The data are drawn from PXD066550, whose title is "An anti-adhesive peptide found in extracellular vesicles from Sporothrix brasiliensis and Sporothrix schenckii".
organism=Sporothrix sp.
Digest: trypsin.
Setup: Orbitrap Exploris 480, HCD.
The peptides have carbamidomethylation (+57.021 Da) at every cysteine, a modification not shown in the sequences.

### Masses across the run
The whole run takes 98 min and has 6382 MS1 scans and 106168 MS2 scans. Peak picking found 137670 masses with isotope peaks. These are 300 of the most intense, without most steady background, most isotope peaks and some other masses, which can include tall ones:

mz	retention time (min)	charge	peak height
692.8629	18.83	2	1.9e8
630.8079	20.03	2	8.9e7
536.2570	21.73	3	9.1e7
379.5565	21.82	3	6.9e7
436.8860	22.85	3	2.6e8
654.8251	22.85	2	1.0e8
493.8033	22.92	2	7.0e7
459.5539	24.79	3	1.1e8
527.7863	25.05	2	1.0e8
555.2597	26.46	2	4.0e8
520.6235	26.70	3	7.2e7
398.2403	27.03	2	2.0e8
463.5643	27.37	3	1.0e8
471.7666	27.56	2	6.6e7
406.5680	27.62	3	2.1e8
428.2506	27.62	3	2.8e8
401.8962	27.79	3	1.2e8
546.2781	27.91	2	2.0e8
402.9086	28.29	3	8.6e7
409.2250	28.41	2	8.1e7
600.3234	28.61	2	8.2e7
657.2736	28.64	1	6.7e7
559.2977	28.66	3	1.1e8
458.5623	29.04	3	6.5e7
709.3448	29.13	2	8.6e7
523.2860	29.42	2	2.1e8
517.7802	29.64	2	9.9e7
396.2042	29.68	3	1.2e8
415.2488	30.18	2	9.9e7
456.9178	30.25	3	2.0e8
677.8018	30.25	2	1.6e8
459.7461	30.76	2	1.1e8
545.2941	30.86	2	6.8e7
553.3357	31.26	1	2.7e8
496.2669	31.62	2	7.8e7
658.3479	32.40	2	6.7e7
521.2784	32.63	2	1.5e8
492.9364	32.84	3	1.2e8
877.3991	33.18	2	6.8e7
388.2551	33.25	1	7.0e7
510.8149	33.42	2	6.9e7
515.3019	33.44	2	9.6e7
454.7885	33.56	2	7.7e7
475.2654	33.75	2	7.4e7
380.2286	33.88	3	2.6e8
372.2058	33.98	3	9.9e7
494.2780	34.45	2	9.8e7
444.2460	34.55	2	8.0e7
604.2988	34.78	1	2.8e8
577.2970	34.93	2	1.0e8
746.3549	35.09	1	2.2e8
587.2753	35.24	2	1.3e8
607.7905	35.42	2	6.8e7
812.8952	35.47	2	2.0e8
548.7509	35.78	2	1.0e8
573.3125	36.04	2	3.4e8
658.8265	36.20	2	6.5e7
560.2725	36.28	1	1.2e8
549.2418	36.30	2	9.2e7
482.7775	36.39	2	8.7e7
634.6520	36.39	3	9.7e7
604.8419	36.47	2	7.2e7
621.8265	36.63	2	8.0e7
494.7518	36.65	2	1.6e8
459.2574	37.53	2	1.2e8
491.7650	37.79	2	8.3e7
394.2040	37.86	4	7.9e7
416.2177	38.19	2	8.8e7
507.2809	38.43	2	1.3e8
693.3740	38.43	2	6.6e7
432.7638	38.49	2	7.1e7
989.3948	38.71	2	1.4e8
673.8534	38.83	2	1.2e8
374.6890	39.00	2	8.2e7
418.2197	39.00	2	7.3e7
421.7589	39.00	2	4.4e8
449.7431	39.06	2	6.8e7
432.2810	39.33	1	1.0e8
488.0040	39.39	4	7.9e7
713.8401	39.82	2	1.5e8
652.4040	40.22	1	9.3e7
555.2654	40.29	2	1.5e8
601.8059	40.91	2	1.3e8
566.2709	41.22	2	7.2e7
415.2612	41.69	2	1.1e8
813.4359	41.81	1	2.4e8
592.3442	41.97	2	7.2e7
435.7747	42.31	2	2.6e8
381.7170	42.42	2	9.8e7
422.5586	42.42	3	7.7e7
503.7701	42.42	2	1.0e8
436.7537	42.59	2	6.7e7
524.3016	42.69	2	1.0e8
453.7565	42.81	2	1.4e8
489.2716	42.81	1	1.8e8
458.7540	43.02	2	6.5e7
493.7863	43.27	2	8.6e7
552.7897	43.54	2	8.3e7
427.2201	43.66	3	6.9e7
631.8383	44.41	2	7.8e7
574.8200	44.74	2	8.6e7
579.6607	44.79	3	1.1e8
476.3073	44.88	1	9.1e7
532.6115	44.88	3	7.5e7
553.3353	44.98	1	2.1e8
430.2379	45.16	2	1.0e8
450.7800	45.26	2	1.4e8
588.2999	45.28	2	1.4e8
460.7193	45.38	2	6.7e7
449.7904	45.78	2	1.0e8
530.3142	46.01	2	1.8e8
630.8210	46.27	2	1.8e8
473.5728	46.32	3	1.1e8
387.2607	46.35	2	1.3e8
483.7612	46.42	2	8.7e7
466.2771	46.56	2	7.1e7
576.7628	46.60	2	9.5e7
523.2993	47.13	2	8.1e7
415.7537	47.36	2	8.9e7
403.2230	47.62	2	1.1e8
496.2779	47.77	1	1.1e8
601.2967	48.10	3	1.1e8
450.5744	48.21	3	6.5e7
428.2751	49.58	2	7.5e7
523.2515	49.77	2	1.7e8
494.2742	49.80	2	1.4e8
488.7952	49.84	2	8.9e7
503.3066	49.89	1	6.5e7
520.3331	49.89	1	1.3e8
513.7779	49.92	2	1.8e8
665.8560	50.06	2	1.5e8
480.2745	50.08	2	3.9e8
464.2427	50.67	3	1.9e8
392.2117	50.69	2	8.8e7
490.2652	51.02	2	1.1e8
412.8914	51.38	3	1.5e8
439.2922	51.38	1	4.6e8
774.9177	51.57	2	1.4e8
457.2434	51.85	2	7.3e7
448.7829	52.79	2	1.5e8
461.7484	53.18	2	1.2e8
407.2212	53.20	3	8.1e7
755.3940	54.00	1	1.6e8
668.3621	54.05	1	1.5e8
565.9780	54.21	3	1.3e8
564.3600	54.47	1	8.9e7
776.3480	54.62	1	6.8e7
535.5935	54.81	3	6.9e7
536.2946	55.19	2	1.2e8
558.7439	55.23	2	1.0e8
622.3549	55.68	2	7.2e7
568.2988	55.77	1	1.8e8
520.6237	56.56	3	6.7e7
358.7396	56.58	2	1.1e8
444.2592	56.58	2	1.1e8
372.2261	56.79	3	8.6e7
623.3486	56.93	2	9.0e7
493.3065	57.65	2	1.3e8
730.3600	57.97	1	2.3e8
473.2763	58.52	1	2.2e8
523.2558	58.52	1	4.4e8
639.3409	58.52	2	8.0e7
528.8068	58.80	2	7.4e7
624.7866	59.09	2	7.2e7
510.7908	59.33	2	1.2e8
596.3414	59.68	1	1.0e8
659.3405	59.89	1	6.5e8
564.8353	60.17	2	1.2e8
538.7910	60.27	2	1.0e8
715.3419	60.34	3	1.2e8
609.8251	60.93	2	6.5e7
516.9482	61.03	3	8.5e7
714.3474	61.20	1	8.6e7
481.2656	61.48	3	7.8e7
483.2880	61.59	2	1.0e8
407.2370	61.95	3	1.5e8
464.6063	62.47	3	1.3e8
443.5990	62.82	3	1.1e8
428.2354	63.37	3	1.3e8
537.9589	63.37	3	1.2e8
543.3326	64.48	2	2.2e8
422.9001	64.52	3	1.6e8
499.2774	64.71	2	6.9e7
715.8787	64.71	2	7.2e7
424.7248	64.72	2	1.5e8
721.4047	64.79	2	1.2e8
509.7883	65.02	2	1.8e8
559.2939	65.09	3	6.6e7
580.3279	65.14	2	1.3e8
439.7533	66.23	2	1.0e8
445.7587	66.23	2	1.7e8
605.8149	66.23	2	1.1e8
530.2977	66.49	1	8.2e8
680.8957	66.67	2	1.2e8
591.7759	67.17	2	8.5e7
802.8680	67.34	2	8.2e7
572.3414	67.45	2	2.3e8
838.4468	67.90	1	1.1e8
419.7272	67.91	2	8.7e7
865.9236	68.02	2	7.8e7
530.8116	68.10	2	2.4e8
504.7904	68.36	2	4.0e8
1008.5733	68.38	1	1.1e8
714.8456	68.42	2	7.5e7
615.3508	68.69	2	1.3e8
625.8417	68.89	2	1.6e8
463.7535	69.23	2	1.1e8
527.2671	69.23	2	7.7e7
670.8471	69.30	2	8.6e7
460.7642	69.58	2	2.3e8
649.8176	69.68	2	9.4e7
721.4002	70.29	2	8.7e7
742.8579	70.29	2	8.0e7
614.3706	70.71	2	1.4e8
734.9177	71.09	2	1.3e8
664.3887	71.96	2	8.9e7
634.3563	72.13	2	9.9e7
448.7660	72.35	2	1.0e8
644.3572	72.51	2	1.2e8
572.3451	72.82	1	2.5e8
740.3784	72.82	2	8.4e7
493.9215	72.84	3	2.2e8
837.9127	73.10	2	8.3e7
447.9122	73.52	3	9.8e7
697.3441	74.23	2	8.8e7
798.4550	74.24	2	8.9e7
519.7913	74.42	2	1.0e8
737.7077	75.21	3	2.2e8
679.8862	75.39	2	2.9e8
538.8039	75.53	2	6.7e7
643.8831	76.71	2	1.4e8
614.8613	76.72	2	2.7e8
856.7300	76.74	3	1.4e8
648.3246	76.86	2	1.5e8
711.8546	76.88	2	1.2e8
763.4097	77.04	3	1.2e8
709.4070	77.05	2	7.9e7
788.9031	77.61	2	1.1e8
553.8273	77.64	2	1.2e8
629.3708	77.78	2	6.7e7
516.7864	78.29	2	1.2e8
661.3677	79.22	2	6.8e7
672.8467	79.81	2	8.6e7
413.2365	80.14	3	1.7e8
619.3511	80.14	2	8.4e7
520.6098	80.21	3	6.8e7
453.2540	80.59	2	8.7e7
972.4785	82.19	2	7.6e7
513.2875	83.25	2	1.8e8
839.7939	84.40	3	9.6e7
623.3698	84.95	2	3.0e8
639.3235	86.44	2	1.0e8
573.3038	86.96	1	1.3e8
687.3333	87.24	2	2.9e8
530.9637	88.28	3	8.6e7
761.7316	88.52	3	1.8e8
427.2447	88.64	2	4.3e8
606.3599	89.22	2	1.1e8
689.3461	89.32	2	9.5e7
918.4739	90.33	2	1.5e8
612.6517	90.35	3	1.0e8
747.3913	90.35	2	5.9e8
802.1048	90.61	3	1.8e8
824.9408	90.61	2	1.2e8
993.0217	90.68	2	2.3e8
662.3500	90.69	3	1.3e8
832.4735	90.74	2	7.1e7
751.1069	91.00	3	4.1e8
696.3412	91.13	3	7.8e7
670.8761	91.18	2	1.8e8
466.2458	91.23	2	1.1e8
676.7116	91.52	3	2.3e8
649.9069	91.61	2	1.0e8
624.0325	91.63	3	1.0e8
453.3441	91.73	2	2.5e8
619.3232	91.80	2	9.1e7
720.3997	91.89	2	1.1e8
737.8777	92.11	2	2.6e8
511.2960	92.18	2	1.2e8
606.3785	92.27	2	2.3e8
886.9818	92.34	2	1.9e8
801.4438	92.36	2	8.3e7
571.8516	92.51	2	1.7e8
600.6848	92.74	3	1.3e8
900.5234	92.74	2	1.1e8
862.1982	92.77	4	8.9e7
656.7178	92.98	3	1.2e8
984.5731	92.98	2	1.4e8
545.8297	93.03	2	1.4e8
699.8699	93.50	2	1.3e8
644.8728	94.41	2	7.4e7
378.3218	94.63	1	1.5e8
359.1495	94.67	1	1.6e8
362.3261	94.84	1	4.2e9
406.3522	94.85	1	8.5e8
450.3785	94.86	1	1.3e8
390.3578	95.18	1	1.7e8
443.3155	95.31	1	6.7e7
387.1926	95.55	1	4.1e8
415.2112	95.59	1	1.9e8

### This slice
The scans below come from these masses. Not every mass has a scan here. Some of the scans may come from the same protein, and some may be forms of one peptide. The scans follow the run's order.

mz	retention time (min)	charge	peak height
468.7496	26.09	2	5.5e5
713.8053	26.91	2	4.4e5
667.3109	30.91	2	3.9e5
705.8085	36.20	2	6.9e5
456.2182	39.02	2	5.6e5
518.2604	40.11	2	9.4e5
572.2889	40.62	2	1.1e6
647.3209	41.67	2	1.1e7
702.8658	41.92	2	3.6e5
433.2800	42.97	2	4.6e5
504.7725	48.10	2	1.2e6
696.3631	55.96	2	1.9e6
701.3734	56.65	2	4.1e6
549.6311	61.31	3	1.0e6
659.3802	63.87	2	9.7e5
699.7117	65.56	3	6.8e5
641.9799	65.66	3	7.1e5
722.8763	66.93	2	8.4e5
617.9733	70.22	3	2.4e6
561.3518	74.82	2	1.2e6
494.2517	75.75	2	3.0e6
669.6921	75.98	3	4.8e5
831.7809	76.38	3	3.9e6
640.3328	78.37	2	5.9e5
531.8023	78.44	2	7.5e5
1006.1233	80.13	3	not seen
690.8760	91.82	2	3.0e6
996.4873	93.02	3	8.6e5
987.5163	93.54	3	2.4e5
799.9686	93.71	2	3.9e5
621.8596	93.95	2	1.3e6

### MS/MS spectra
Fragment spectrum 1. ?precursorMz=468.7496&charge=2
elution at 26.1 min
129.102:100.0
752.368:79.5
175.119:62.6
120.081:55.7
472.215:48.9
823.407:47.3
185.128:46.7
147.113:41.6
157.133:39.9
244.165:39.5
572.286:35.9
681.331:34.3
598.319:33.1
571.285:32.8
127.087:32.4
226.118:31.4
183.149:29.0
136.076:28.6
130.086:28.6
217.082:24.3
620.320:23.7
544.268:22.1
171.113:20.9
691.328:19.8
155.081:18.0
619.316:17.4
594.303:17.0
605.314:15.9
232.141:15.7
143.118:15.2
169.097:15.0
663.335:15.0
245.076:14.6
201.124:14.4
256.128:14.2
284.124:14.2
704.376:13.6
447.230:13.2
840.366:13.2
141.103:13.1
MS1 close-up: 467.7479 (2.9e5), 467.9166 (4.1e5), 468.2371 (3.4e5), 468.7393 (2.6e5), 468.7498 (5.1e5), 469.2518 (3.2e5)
Fragment annotation:
120.081	immonium F
157.133	a2
175.119	y1
185.128	b2
232.141	y2
447.230	y4
594.303	y5
681.331	y6
752.368	y7
823.407	y8
Peptide call: IAASFQSGR
Confidence in the match: high, 99%
Other contenders: none
From: RNA helicase (DBP10, A0ABP0DE22, Sporothrix epigloea)

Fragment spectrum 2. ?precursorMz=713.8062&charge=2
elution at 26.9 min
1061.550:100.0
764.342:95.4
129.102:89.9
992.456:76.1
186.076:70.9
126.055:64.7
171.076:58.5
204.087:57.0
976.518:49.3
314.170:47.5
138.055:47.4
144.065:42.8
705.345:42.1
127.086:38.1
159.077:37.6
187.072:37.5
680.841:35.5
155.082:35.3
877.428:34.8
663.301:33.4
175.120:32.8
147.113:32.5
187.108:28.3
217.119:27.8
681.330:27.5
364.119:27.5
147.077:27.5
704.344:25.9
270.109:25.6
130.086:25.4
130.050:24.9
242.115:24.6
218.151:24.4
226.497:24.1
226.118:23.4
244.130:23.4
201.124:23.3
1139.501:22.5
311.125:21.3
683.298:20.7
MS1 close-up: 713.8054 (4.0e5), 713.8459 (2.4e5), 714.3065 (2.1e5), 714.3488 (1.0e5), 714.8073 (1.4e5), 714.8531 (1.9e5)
Fragment annotation:
129.102	y1-H2O
130.086	y1-NH3
147.113	y1
159.077	a2
187.072	b2
201.124	y2-NH3
218.151	y2
270.109	b3-H2O
364.119	internal TM(ox)D
663.301	y6
764.342	y7
877.428	y8
992.456	y9
1139.501	y10
Peptide call: DATM(ox)DLTNDDTAK
Confidence in the match: high, 99%
Other contenders: none
From: RNA helicase (DBP10, A0ABP0DE22, Sporothrix epigloea)

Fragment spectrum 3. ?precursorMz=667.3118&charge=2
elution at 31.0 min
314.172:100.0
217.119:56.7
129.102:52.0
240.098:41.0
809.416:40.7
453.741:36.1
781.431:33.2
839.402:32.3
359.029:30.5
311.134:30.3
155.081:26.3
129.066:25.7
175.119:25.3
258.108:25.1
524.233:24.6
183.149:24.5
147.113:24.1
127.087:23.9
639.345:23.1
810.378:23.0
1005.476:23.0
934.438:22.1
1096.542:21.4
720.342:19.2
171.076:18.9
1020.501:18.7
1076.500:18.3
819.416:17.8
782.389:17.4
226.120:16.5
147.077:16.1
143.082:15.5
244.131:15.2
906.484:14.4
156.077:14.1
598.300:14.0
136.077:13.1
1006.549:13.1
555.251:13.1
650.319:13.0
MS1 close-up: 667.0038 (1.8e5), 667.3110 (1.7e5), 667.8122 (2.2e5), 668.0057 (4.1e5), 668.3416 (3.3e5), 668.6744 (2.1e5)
Fragment annotation:
129.102	y1-H2O
147.113	y1
240.098	b2-H2O
258.108	b2
311.134	b3-H2O
720.342	y6
819.416	y7
934.438	y8
1005.476	y9
Peptide call: EQAADVDEDTLK
Confidence in the match: high, 99%
Other contenders: none
From: Elongation factor 1-alpha (SUP35, A0ABP0BN24, Sporothrix eucalyptigena)

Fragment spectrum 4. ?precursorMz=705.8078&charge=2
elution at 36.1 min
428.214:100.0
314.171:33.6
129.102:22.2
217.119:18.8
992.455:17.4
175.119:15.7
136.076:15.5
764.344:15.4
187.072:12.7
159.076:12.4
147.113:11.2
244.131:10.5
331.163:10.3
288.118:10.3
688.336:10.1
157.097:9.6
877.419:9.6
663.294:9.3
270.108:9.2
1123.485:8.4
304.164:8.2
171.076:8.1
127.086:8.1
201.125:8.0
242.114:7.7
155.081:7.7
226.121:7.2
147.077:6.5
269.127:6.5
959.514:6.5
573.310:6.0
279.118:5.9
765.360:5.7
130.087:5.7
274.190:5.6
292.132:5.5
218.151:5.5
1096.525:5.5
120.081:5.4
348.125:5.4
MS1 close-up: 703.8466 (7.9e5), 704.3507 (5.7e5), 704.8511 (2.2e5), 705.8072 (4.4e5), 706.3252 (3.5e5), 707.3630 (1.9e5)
Against scan 2, this peptide measures about 16.00 Da lighter. The peaks in common include that scan's b2, y1, y2, y6, y7, y8 and y9. Shifted by that mass: that scan's y10 to 1123.485.
Fragment annotation:
129.102	y1-H2O
130.087	y1-NH3
147.113	y1
159.076	a2
187.072	b2
201.125	y2-NH3
218.151	y2
270.108	b3-H2O
288.118	b3
348.125	internal TMD
663.294	y6
764.344	y7
877.419	y8
992.455	y9
1123.485	y10
Peptide call: DATMDLTNDDTAK
Confidence in the match: high, 99%
Other contenders: none
From: RNA helicase (DBP10, A0ABP0DE22, Sporothrix epigloea)

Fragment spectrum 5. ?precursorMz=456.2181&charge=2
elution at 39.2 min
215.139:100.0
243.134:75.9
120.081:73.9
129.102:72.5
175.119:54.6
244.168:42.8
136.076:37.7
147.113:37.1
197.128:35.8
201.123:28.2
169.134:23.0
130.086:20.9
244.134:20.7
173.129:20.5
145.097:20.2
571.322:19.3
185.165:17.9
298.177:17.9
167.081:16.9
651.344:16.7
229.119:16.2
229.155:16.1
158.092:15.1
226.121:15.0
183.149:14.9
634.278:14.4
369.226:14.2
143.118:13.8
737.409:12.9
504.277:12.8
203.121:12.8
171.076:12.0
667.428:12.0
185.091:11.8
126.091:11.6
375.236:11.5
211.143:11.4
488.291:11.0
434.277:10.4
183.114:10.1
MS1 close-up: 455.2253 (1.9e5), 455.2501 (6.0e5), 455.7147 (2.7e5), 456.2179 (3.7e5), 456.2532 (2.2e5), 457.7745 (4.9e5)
Fragment annotation:
120.081	immonium F
158.092	y1-NH3
175.119	y1
375.236	y3
504.277	y4
651.344	y5
Peptide call: EMFETVR
Confidence in the match: high, 98%
Other contenders: none
From: Uncharacterized protein (SEUCBS140593_009807, A0ABP0CY33, Sporothrix eucalyptigena)

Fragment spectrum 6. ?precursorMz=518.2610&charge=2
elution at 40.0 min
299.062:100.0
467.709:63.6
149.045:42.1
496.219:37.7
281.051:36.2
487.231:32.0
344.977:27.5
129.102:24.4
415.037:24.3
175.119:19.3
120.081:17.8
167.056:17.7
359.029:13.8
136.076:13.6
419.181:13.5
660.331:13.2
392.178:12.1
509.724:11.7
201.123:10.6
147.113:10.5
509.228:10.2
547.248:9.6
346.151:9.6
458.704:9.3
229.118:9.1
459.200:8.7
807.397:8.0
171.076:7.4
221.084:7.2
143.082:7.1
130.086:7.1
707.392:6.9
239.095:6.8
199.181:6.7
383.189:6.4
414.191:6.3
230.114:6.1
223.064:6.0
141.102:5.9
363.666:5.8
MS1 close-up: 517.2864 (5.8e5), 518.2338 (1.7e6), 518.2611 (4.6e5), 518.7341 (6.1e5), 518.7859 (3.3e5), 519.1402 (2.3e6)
Fragment annotation:
120.081	immonium F
175.119	y1
201.123	a2
229.118	b2
419.181	y3
547.248	y5
660.331	y6
807.397	y7
Peptide call: VEFIAGEDR
Confidence in the match: fairly high, 90%
Other contenders: none
From: RNA helicase (PRP28, A0ABP0BR60, Sporothrix eucalyptigena)

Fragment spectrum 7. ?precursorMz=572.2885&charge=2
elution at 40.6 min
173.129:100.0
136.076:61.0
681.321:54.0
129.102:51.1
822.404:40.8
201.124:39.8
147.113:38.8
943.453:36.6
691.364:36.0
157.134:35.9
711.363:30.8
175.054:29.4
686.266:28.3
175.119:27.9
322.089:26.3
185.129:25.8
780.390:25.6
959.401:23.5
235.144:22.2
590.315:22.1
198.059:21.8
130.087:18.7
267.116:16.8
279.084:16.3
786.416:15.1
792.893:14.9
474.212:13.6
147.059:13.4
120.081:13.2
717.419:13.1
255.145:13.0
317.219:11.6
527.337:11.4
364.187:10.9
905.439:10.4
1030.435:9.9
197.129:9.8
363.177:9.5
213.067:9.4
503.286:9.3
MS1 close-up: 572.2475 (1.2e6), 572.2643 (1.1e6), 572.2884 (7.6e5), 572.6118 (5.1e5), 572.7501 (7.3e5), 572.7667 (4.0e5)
Fragment annotation:
120.081	immonium F
129.102	y1-H2O
130.087	y1-NH3
136.076	immonium Y
147.113	y1
173.129	a2
201.124	b2
364.187	b3
681.321	y7
780.390	y8
943.453	y9
Peptide call: TVYVGGSGFEK
Confidence in the match: fairly high, 90%
Other contenders: none
From: Dihydroxyacetone kinase Dak1 (dak1, A0ABP0BTL4, Sporothrix eucalyptigena)

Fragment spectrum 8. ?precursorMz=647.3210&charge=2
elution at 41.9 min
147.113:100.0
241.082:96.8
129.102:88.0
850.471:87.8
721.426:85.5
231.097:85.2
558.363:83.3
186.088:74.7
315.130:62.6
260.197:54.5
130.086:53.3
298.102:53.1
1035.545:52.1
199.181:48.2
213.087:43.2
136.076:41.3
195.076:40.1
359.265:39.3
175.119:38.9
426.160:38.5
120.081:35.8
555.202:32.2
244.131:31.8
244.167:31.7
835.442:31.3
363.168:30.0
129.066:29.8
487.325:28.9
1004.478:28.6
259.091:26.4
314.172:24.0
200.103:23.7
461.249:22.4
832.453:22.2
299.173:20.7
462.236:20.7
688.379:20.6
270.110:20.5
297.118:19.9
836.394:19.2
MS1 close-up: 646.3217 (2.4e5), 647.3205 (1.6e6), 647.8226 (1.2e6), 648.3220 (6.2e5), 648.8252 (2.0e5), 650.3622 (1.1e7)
Fragment annotation:
129.102	y1-H2O
130.086	y1-NH3
136.076	immonium Y
147.113	y1
186.088	internal GQ
200.103	internal AQ
231.097	a2
241.082	b2-H2O
259.091	b2
260.197	y2
297.118	internal EGQ-H2O
298.102	b3-H2O
299.173	internal AQV
315.130	internal EGQ
359.265	y3
363.168	internal YAQ
426.160	b4-H2O
462.236	internal YAQV
487.325	y4
555.202	b5-H2O
558.363	y5
721.426	y6
832.453	y7-H2O
850.471	y7
1035.545	y9
Peptide call: EEGQEYAQVIK
Confidence in the match: high, 99%
Other contenders: none
From: Translation initiation factor 1A (TIF11, A0ABP0CZA1, Sporothrix eucalyptigena)

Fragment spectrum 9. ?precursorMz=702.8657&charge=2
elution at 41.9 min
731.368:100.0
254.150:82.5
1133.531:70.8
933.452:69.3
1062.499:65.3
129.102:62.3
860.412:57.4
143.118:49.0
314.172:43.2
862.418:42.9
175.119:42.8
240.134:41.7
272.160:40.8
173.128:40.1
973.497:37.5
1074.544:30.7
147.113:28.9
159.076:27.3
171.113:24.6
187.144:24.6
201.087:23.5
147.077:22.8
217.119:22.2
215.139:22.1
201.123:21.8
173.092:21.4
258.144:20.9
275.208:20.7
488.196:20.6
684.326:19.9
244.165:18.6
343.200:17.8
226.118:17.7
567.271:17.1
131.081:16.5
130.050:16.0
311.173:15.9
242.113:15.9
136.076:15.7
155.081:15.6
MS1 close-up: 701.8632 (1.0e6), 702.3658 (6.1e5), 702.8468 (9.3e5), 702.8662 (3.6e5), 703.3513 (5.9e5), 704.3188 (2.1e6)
Fragment annotation:
143.118	a2
171.113	b2
175.119	y1
240.134	b3-H2O
254.150	internal ISA-H2O
258.144	b3
272.160	internal ISA
311.173	b4-H2O
731.368	y7
860.412	y8
973.497	y9
1074.544	y10
Peptide call: GISATIEPATSAER at M+2
Confidence in the match: high, 99%
Other contenders: none
From: Cu(2+)-transporting P-type ATPase (CCC2, A0ABP0AKI7, Sporothrix eucalyptigena)

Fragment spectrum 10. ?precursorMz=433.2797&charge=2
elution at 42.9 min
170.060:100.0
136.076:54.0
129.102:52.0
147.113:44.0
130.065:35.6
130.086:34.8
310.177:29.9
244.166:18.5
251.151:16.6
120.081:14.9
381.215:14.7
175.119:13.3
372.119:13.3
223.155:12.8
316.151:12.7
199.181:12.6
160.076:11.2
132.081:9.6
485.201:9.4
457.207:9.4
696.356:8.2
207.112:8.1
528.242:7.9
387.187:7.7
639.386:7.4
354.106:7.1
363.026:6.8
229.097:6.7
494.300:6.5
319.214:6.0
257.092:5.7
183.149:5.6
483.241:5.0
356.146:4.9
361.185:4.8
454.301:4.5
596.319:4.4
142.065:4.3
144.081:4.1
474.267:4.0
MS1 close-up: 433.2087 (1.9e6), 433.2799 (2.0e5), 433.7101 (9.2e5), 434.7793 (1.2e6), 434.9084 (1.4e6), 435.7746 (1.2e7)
Fragment annotation:
129.102	y1-H2O
130.086	y1-NH3
147.113	y1
199.181	a2
244.166	y2
454.301	y4
639.386	y6
Peptide call: LINAPLPK
Confidence in the match: high, 98%
Other contenders: none
From: Histone H4-like TAF Taf6, SAGA complex subunit (taf6, A0ABP0CXS5, Sporothrix eucalyptigena)

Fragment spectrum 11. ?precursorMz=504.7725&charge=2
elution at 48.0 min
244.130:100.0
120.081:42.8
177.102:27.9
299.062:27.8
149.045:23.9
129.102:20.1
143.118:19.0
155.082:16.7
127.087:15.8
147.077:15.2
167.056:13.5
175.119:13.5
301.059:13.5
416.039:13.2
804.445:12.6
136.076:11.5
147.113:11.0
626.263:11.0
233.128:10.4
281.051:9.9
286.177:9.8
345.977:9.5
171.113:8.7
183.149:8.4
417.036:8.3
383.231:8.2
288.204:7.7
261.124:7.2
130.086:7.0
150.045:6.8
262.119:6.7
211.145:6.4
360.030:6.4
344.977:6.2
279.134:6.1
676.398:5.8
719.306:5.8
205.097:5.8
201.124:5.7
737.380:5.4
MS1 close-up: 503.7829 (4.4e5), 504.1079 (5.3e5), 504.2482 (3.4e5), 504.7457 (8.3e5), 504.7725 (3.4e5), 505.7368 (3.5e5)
Fragment annotation:
120.081	immonium F
129.102	y1-H2O
130.086	y1-NH3
147.113	y1
177.102	a2
205.097	b2
262.119	b3
286.177	y5-H2O²⁺
804.445	y8
Peptide call: GFGASLVETK
Confidence in the match: fairly high, 90%
Other contenders: none
From: Cu(2+)-transporting P-type ATPase (CCC2, A0ABP0AKI7, Sporothrix eucalyptigena)

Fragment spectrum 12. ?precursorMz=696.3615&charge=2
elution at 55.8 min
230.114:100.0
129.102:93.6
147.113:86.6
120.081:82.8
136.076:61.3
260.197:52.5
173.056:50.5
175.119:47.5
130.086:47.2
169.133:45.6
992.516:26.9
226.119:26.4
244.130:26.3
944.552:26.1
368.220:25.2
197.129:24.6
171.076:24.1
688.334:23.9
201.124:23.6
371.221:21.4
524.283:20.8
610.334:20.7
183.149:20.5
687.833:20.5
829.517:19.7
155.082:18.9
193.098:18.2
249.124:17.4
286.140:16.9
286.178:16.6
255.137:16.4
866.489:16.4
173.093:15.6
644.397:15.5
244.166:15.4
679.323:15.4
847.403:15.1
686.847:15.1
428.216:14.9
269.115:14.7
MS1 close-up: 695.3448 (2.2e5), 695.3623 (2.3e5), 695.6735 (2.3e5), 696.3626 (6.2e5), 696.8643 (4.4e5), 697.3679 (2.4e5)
Fragment annotation:
120.081	immonium F
129.102	y1-H2O
130.086	y1-NH3
147.113	y1
173.056	b1
260.197	y2
610.334	y11²⁺
644.397	y6
829.517	y8
944.552	y9
Peptide call: (carb)-EFQDGKGDVILK
Confidence in the match: fairly high, 90%
Other contenders: none
From: Translation initiation factor 1A (TIF11, A0ABP0CZA1, Sporothrix eucalyptigena)

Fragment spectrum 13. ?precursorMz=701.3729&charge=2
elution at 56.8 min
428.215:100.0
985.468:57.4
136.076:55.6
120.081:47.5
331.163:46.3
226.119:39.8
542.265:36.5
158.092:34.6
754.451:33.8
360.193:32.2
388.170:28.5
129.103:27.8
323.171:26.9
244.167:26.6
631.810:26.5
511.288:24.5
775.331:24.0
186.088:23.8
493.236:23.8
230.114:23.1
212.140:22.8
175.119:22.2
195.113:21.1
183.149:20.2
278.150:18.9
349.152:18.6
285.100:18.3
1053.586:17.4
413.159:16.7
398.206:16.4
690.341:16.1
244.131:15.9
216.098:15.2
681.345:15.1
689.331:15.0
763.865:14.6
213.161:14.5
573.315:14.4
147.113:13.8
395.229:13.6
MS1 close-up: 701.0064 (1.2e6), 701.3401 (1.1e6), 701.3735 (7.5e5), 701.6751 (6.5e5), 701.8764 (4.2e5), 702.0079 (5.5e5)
Fragment annotation:
129.103	y1-H2O
136.076	immonium Y
147.113	y1
158.092	a2
186.088	b2
244.167	y2
349.152	b3
398.206	internal PATQ
511.288	internal PATQI
754.451	y7
Peptide call: NAYGELPATQIPK
Confidence in the match: fairly high, 90%
Other contenders: none
From: Membrane protein ptm1 (PTM1, A0ABP0BZV5, Sporothrix eucalyptigena)

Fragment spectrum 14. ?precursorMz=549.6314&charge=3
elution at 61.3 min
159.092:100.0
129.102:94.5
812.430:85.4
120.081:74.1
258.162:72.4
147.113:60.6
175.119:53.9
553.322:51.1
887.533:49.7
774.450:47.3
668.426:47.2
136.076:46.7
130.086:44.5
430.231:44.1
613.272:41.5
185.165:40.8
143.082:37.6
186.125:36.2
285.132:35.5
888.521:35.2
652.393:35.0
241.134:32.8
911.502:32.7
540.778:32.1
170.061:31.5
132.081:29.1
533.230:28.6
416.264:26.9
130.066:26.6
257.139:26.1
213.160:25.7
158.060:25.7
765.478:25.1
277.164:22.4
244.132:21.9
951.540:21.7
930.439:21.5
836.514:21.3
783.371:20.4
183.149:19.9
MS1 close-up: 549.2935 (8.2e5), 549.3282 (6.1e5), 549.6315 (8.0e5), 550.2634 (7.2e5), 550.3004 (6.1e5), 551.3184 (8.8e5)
Fragment annotation:
120.081	immonium F
175.119	y1
257.139	a2
277.164	y5²⁺
285.132	b2
416.264	y4
553.322	y5
613.272	b5
652.393	y6
765.478	y7
836.514	y8
Peptide call: HFVNDPTALVHAGLR
Confidence in the match: high, 99%
Other contenders: none
From: Dihydroxyacetone kinase Dak1 (dak1, A0ABP0BTL4, Sporothrix eucalyptigena)

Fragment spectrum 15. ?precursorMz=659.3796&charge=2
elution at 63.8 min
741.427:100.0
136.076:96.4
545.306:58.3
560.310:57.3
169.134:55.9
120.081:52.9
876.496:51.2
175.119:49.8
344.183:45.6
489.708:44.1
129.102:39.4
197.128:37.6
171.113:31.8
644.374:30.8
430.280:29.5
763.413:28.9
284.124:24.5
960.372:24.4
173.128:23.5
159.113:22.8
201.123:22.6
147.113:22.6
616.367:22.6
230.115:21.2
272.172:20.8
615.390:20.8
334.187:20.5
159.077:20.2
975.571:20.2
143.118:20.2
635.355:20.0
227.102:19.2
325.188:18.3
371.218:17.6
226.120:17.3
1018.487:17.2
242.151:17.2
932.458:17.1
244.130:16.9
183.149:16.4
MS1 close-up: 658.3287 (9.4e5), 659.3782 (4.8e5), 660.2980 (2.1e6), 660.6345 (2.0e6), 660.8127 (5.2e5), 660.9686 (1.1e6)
Fragment annotation:
136.076	immonium Y
143.118	a2
171.113	b2
175.119	y1
226.120	internal AAT-H2O
242.151	b3
244.130	internal AAT
272.172	y2
325.188	b4-H2O
635.355	y5
763.413	y6
876.496	y7
975.571	y8
Peptide call: VAATVLQYTVPR
Confidence in the match: high, 99%
Other contenders: none
From: Uncharacterized protein (SEUCBS140593_009807, A0ABP0CY33, Sporothrix eucalyptigena)
Likely interfering peptide: DSVEHYDNYDPVDLAAR/3 at m/z 660.30, with y4 430.280, y5 545.306, y6 644.374, y7 741.427, b8 960.372

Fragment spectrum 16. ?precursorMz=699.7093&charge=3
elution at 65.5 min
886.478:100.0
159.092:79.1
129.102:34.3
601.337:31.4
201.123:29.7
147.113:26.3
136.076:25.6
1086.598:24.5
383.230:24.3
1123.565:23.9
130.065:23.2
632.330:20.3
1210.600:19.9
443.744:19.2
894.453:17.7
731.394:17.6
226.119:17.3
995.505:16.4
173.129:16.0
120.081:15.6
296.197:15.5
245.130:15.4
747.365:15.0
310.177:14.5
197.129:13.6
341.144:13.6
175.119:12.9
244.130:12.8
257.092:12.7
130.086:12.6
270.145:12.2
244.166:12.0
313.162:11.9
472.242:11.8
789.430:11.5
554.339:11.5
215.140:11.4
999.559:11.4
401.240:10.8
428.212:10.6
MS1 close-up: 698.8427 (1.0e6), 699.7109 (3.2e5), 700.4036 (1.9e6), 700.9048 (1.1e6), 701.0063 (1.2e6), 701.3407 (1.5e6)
Fragment annotation:
175.119	y1
632.330	y5
747.365	y6
886.478	y17²⁺
Peptide call: RPAIVTIGNAGEAVDTVEQR at M+1
Confidence in the match: low, 45%
Other contenders: none
From: RNA helicase (PRP28, A0ABP0BR60, Sporothrix eucalyptigena), if the peptide is right

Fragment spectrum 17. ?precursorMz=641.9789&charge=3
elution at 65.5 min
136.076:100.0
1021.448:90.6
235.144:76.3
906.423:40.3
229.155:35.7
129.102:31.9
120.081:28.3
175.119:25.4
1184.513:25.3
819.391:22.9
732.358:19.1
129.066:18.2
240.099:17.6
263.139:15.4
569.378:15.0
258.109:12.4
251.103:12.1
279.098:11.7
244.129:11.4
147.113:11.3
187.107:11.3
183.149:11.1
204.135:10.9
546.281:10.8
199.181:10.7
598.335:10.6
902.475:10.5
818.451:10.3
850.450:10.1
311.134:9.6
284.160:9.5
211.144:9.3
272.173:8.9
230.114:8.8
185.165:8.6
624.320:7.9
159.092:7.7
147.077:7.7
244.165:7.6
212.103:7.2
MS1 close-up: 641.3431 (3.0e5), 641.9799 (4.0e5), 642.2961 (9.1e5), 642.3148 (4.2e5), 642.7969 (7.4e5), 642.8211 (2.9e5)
Fragment annotation:
129.102	y1-H2O
136.076	immonium Y
147.113	y1
187.107	y2-NH3
204.135	y2
230.114	a2
240.099	b2-H2O
258.109	b2
311.134	b3-H2O
Peptide call: EQAADVDEDTLKEIYGK
Confidence in the match: low, 60%
Other contenders: none
From: Elongation factor 1-alpha (SUP35, A0ABP0BN24, Sporothrix eucalyptigena), if the peptide is right
Likely interfering peptide: VYDSSWNWAR/2 at m/z 642.30, with y1 175.119, b2 263.139, y4 546.281, y5 732.358, y6 819.391, y7 906.423, y8 1021.448, y9 1184.513

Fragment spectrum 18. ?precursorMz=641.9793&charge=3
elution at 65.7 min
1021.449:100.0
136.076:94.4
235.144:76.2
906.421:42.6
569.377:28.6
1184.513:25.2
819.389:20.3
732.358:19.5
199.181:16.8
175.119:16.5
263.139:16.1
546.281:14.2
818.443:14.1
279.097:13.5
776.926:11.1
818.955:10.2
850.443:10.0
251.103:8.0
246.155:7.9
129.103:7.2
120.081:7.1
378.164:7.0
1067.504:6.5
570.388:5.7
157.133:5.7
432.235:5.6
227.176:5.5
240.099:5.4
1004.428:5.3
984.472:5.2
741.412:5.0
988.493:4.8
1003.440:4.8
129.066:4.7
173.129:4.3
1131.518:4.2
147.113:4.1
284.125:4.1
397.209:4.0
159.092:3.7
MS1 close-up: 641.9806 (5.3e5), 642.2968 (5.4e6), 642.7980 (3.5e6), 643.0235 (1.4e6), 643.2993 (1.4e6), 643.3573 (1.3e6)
Fragment annotation:
129.103	y1-H2O
136.076	immonium Y
147.113	y1
240.099	b2-H2O
Peptide call: EQAADVDEDTLKEIYGK
Confidence in the match: low, 60%
Other contenders: none
From: Elongation factor 1-alpha (SUP35, A0ABP0BN24, Sporothrix eucalyptigena), if the peptide is right
Likely interfering peptide: VYDSSWNWAR/2 at m/z 642.30, with y1 175.119, y2 246.155, b2 263.139, b3 378.164, y3 432.235, y4 546.281, y5 732.358, y6 819.389, y7 906.421, y8 1021.449, y9 1184.513

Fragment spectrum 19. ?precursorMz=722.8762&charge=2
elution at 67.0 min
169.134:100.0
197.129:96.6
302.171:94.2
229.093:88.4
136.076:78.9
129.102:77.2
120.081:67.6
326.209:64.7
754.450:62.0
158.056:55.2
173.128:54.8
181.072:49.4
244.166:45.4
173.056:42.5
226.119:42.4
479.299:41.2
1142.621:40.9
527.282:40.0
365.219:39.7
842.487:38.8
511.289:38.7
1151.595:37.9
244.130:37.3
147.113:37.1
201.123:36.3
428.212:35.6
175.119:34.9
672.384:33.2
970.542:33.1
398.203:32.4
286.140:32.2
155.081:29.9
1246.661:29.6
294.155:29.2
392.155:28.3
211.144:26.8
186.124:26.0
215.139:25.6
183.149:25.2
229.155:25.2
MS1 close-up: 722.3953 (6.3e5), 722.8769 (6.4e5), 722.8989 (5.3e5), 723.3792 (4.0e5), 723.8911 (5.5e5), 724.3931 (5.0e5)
Against scan 13, this peptide measures about 43.01 Da heavier. Recurring here: scan 13's y1, y2 and y7. Moved by the same mass: that scan's b2 to 229.093, b3 to 392.155.
Fragment annotation:
129.102	y1-H2O
136.076	immonium Y
147.113	y1
158.056	b1
229.093	b2
244.166	y2
392.155	b3
398.203	internal PATQ
511.289	internal PATQI
754.450	y7
Peptide call: (carb)-NAYGELPATQIPK
Confidence in the match: fairly high, 90%
Other contenders: none
From: Membrane protein ptm1 (PTM1, A0ABP0BZV5, Sporothrix eucalyptigena)

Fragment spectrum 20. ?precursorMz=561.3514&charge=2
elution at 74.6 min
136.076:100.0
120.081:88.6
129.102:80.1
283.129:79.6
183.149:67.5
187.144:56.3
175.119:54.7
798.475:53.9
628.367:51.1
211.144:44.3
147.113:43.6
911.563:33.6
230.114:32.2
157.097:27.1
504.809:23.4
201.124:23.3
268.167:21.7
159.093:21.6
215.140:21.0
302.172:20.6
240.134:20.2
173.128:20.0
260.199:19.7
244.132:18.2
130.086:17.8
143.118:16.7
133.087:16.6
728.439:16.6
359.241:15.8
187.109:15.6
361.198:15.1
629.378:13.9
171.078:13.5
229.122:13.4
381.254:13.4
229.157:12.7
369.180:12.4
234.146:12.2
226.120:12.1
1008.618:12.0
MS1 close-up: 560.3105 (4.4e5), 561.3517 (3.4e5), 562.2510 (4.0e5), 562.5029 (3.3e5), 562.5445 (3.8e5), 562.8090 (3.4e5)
Fragment annotation:
129.102	y1-H2O
130.086	y1-NH3
147.113	y1
183.149	a2
211.144	b2
260.199	y2
268.167	internal PLG
369.180	internal PEAA
381.254	b4
504.809	y10²⁺
628.367	y6
798.475	y8
911.563	y9
1008.618	y10
Peptide call: IPLGLPEAALK
Confidence in the match: low, 50%
Other contenders: IPLGLPEAAIK [low, 50%]
These differ only by I and L, which have the same mass.
From: RNA helicase (DBP10, A0ABP0DE22, Sporothrix epigloea)

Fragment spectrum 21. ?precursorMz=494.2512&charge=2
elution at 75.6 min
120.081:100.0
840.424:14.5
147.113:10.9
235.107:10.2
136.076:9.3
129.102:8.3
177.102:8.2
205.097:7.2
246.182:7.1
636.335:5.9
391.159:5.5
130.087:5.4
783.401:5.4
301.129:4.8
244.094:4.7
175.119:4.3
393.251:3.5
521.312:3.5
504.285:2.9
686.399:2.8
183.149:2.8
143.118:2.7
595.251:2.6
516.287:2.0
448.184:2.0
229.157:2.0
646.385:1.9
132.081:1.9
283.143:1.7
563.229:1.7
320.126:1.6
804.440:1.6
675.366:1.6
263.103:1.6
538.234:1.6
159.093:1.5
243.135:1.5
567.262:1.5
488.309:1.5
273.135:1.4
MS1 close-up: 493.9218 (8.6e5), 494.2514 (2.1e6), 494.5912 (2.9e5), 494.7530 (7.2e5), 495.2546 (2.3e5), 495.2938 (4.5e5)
Fragment annotation:
120.081	immonium F
129.102	y1-H2O
130.087	y1-NH3
147.113	y1
177.102	a2
205.097	b2
229.157	y2-NH3
235.107	internal FD-CO
244.094	internal DQ
246.182	y2
263.103	internal FD
320.126	internal GFD
391.159	internal FDQ
393.251	y3
448.184	internal GFDQ
504.285	y4-NH3
521.312	y4
538.234	internal FDQF
595.251	b5
636.335	y5
783.401	y6
840.424	y7
Peptide call: FGFDQFVK
Confidence in the match: high, 99%
Other contenders: none
From: aldehyde dehydrogenase (NAD(+)) (SEUCBS140593_001069, A0ABP0AV68, Sporothrix eucalyptigena)

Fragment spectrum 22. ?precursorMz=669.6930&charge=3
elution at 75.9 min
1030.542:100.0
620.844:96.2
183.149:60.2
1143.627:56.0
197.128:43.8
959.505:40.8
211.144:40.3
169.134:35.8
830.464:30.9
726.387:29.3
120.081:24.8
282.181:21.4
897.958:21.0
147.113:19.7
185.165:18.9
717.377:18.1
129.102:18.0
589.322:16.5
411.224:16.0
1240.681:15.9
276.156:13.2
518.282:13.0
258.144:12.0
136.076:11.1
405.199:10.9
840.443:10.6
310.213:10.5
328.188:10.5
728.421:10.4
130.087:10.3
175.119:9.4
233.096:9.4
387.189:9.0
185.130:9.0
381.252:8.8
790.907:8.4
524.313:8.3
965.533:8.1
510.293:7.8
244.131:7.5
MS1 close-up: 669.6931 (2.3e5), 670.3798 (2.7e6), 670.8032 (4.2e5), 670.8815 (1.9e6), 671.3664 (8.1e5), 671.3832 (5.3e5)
Fragment annotation:
136.076	immonium Y
175.119	y1
185.165	a2
328.188	b3
717.377	y12-H2O²⁺
726.387	y12²⁺
790.907	y13²⁺
840.443	y14²⁺
897.958	y15²⁺
Peptide call: VLDVEPLYGYESTRPLR
Confidence in the match: fairly high, 90%
Other contenders: none
From: Histone H4-like TAF Taf6, SAGA complex subunit (taf6, A0ABP0CXS5, Sporothrix eucalyptigena)

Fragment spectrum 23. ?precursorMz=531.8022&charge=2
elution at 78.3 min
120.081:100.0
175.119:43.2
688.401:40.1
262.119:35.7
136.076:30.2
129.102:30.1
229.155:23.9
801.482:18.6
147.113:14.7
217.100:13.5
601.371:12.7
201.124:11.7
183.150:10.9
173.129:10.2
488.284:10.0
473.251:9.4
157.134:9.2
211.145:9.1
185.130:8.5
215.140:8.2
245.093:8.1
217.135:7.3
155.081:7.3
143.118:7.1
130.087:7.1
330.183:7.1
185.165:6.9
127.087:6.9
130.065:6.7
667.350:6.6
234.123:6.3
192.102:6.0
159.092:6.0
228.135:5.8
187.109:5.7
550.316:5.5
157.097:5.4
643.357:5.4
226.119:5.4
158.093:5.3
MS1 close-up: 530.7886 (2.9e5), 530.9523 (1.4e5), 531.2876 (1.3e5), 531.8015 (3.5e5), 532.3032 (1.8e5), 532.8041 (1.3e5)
Fragment annotation:
120.081	immonium F
157.134	internal LA-CO
158.093	y1-NH3
173.129	internal IS-CO
175.119	y1
185.130	internal LA
201.124	internal IS
228.135	internal NI
234.123	a2
245.093	b2-NH3
262.119	b2
488.284	y4
601.371	y5
688.401	b6
801.482	y7
Peptide call: FNISLLAER
Confidence in the match: high, 99%
Other contenders: none
From: Cu(2+)-transporting P-type ATPase (CCC2, A0ABP0AKI7, Sporothrix eucalyptigena)

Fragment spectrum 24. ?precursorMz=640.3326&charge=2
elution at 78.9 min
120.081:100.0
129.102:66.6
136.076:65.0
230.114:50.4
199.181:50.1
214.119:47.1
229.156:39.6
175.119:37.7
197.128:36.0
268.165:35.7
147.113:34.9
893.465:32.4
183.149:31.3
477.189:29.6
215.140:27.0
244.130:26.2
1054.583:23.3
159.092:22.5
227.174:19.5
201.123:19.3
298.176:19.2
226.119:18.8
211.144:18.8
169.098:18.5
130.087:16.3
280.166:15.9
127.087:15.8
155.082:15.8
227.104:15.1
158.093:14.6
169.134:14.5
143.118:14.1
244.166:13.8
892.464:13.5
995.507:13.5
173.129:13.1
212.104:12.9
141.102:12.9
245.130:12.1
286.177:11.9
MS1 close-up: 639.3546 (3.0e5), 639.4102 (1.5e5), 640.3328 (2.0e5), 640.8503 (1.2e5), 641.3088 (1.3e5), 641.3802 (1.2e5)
Fragment annotation:
120.081	immonium F
129.102	y1-H2O
130.087	y1-NH3
147.113	y1
201.123	y2-NH3
214.119	b2
995.507	y9
Peptide call: VNAPFMMAISAK
Confidence in the match: low, 55%
Other contenders: none
From: Elongation factor 1-alpha (SUP35, A0ABP0BN24, Sporothrix eucalyptigena), if the peptide is right

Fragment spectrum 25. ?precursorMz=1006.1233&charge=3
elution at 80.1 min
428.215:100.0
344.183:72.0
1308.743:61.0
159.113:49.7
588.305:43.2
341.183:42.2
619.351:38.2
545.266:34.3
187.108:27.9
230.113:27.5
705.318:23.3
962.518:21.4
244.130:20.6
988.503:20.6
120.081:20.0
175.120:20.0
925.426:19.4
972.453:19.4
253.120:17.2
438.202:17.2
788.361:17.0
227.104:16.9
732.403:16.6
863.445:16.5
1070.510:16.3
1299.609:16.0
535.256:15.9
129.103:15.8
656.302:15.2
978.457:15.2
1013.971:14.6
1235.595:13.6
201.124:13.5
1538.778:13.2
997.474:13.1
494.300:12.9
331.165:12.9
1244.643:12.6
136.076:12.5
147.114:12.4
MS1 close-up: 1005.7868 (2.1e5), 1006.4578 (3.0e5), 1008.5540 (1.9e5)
Fragment annotation:
159.113	a2
175.120	y1
187.108	b2
545.266	y5
656.302	y6-H2O
788.361	y7
925.426	y8
978.457	y18²⁺
1013.971	y19²⁺
1070.510	y20²⁺
1299.609	y12
Peptide call: SVTDTADDALAADEVEIGM(ox)GIHNEPGSER at M+1
Confidence in the match: fairly high, 90%
Other contenders: none
From: Dihydroxyacetone kinase Dak1 (dak1, A0ABP0BTL4, Sporothrix eucalyptigena)

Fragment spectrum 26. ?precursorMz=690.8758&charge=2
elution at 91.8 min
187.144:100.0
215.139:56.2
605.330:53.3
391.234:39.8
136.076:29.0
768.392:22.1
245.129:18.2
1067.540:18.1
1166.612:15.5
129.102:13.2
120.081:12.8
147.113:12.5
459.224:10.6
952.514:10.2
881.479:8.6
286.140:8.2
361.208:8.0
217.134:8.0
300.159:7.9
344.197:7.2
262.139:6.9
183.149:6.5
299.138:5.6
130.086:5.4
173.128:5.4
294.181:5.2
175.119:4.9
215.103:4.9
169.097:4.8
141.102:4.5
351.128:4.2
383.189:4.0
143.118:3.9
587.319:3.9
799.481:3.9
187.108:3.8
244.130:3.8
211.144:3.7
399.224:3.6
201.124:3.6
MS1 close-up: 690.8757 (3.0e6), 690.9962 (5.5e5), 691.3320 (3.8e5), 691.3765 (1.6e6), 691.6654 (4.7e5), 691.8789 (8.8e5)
Fragment annotation:
120.081	immonium F
129.102	y1-H2O
130.086	y1-NH3
136.076	immonium Y
147.113	y1
187.108	internal VD-CO
187.144	a2
215.103	internal VD
215.139	b2
217.134	internal PF-CO
244.130	y2-H2O
245.129	internal PF
262.139	y2
286.140	internal VDA
344.197	internal PFV
361.208	y3
399.224	internal LVDA
459.224	internal PFVD
587.319	y5-H2O
605.330	y5
768.392	y6
881.479	y7
952.514	y8
1067.540	y9
1166.612	y10
Peptide call: TLVDALYPFVDK
Confidence in the match: high, 99%
Other contenders: none
From: Dihydroxyacetone kinase Dak1 (dak1, A0ABP0BTL4, Sporothrix eucalyptigena)

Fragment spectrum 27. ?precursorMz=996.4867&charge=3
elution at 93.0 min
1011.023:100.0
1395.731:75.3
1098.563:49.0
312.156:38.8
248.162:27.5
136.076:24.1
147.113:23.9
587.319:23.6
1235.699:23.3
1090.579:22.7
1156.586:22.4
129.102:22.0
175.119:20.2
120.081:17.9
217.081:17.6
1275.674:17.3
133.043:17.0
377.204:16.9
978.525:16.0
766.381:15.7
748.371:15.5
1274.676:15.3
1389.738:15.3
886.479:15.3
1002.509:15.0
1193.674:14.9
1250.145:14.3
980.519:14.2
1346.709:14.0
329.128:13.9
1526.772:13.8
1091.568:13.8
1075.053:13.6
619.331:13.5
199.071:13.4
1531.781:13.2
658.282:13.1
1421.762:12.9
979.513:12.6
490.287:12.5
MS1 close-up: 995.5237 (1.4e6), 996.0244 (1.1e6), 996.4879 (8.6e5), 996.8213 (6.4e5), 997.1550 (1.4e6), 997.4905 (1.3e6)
Fragment annotation:
129.102	y1-H2O
133.043	immonium C(cam)
136.076	immonium Y
147.113	y1
199.071	b2-H2O
217.081	b2
248.162	y2
312.156	b3-H2O
377.204	y3
490.287	y4
619.331	y5
658.282	b6-H2O
748.371	y6
1002.509	y17-NH3²⁺
1011.023	y17²⁺
1075.053	y19²⁺
1090.579	y9
1156.586	y20²⁺
1389.738	y12
Peptide call: DTLCSVYGAPPNHWSIVTQIEEIETK
Confidence in the match: fairly high, 90%
Other contenders: none
From: Hexose transporter hxt5 (HXT5, A0ABP0DV27, Sporothrix epigloea)

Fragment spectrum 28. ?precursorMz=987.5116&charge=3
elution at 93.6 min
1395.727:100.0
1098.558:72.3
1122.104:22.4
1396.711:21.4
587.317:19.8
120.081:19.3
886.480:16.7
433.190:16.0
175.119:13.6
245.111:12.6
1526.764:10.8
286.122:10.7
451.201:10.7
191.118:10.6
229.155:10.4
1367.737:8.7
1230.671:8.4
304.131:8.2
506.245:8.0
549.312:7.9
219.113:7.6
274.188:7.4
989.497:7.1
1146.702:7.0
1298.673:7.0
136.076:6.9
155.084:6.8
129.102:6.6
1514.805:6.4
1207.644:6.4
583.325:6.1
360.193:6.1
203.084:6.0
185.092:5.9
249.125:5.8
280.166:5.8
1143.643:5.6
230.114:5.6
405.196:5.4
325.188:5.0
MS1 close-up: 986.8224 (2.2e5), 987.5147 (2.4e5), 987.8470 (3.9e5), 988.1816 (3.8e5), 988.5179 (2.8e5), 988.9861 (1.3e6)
Fragment annotation: -
Peptide call: unidentified

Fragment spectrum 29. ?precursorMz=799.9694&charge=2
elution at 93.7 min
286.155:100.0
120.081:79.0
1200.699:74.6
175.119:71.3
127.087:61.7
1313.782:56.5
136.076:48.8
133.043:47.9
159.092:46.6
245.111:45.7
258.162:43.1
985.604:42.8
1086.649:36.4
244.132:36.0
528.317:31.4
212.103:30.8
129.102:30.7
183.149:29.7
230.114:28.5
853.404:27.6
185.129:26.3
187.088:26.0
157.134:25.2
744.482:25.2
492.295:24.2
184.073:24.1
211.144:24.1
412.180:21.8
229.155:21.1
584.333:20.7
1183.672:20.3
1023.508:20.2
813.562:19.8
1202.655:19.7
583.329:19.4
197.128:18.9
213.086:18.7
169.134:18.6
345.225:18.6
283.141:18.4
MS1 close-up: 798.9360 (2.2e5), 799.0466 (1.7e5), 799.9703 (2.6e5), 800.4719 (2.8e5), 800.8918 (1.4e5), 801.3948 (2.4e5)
Fragment annotation:
159.092	immonium W
175.119	y1
258.162	a2
286.155	b2
813.562	y7
985.604	y9
1086.649	y10
1183.672	y11-NH3
1200.699	y11
1313.782	y12
Peptide call: VWINTGDVILLSLR
Confidence in the match: fairly high, 90%
Other contenders: none
From: Translation initiation factor 1A (TIF11, A0ABP0CZA1, Sporothrix eucalyptigena)

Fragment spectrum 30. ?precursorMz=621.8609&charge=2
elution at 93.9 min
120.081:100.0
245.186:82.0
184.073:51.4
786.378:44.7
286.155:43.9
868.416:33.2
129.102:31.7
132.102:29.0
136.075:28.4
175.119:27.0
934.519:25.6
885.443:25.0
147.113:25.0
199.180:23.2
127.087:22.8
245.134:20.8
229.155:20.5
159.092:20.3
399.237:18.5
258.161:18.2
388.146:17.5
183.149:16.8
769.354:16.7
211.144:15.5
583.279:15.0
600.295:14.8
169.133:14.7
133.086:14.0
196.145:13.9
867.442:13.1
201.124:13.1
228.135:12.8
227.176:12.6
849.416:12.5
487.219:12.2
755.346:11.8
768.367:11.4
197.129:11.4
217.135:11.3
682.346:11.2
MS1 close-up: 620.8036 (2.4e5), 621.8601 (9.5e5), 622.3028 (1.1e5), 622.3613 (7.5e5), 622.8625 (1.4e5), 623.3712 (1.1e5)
Fragment annotation:
132.102	y1
159.092	immonium W
227.176	y2-H2O
245.186	y2
258.161	a2
286.155	b2
388.146	internal NTGD
399.237	b3
768.367	b7-H2O
769.354	b7-NH3
786.378	b7
867.442	b8-H2O
868.416	b8-NH3
885.443	b8
Peptide call: VWINTGDVILL
Confidence in the match: high, 99%
Other contenders: none
From: Translation initiation factor 1A (TIF11, A0ABP0CZA1, Sporothrix eucalyptigena)

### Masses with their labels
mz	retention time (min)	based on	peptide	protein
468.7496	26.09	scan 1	IAASFQSGR	DBP10
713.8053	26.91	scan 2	DATM(ox)DLTNDDTAK	DBP10
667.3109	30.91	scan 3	EQAADVDEDTLK	SUP35
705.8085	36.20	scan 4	DATMDLTNDDTAK	DBP10
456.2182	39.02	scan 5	EMFETVR	Uncharacterized protein (A0ABP0CY33)
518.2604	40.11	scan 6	VEFIAGEDR	PRP28
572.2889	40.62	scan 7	TVYVGGSGFEK	dak1
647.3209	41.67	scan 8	EEGQEYAQVIK	TIF11
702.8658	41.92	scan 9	GISATIEPATSAER at M+2	CCC2
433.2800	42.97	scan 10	LINAPLPK	taf6
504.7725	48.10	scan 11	GFGASLVETK	CCC2
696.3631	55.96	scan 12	(carb)-EFQDGKGDVILK	TIF11
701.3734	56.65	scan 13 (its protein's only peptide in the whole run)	NAYGELPATQIPK	PTM1 (rests on one peptide)
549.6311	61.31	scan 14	HFVNDPTALVHAGLR	dak1
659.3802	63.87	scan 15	VAATVLQYTVPR	Uncharacterized protein (A0ABP0CY33)
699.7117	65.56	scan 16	RPAIVTIGNAGEAVDTVEQR at M+1 (only a guess)	PRP28, if the peptide is right
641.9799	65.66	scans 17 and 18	EQAADVDEDTLKEIYGK (uncertain)	SUP35, if the peptide is right
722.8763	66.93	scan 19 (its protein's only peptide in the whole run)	(carb)-NAYGELPATQIPK	PTM1 (rests on one peptide)
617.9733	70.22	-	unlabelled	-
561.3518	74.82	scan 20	IPLGLPEAALK (I or L uncertain)	DBP10
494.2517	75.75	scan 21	FGFDQFVK	aldehyde dehydrogenase (NAD(+)) (A0ABP0AV68)
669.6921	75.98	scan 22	VLDVEPLYGYESTRPLR	taf6
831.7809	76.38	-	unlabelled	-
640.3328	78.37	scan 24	VNAPFMMAISAK (uncertain)	SUP35, if the peptide is right
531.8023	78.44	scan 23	FNISLLAER	CCC2
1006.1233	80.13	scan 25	SVTDTADDALAADEVEIGM(ox)GIHNEPGSER at M+1	dak1
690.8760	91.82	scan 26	TLVDALYPFVDK	dak1
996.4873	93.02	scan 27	DTLCSVYGAPPNHWSIVTQIEEIETK	HXT5
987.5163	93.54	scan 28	unlabelled	-
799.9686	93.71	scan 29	VWINTGDVILLSLR	TIF11
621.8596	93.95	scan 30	VWINTGDVILL	TIF11

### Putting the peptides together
- Scans 1, 2, 4 and 20: 3 peptides of RNA helicase (DBP10, A0ABP0DE22, Sporothrix epigloea). These scans cover residues 371-381, 841-853 and 902-910 of its 1079 residues.
- Scans 5 and 15: 2 peptides of Uncharacterized protein (SEUCBS140593_009807, A0ABP0CY33, Sporothrix eucalyptigena). These scans cover residues 528-539 and 577-583 of its 818 residues.
- Scans 7, 14, 25 and 26: 4 peptides of Dihydroxyacetone kinase Dak1 (dak1, A0ABP0BTL4, Sporothrix eucalyptigena). These scans cover residues 7-21, 210-238, 532-543 and 575-585 of its 603 residues.
- Scans 8, 12, 29 and 30: 4 peptides of Translation initiation factor 1A (TIF11, A0ABP0CZA1, Sporothrix eucalyptigena). These scans cover residues 30-40 and 71-96 of its 157 residues.
- Scans 9, 11 and 23: 3 peptides of Cu(2+)-transporting P-type ATPase (CCC2, A0ABP0AKI7, Sporothrix eucalyptigena). These scans cover residues 188-197, 253-261 and 864-877 of its 1198 residues.
- Scans 10 and 22: 2 peptides of Histone H4-like TAF Taf6, SAGA complex subunit (taf6, A0ABP0CXS5, Sporothrix eucalyptigena). These scans cover residues 78-94 and 119-126 of its 495 residues.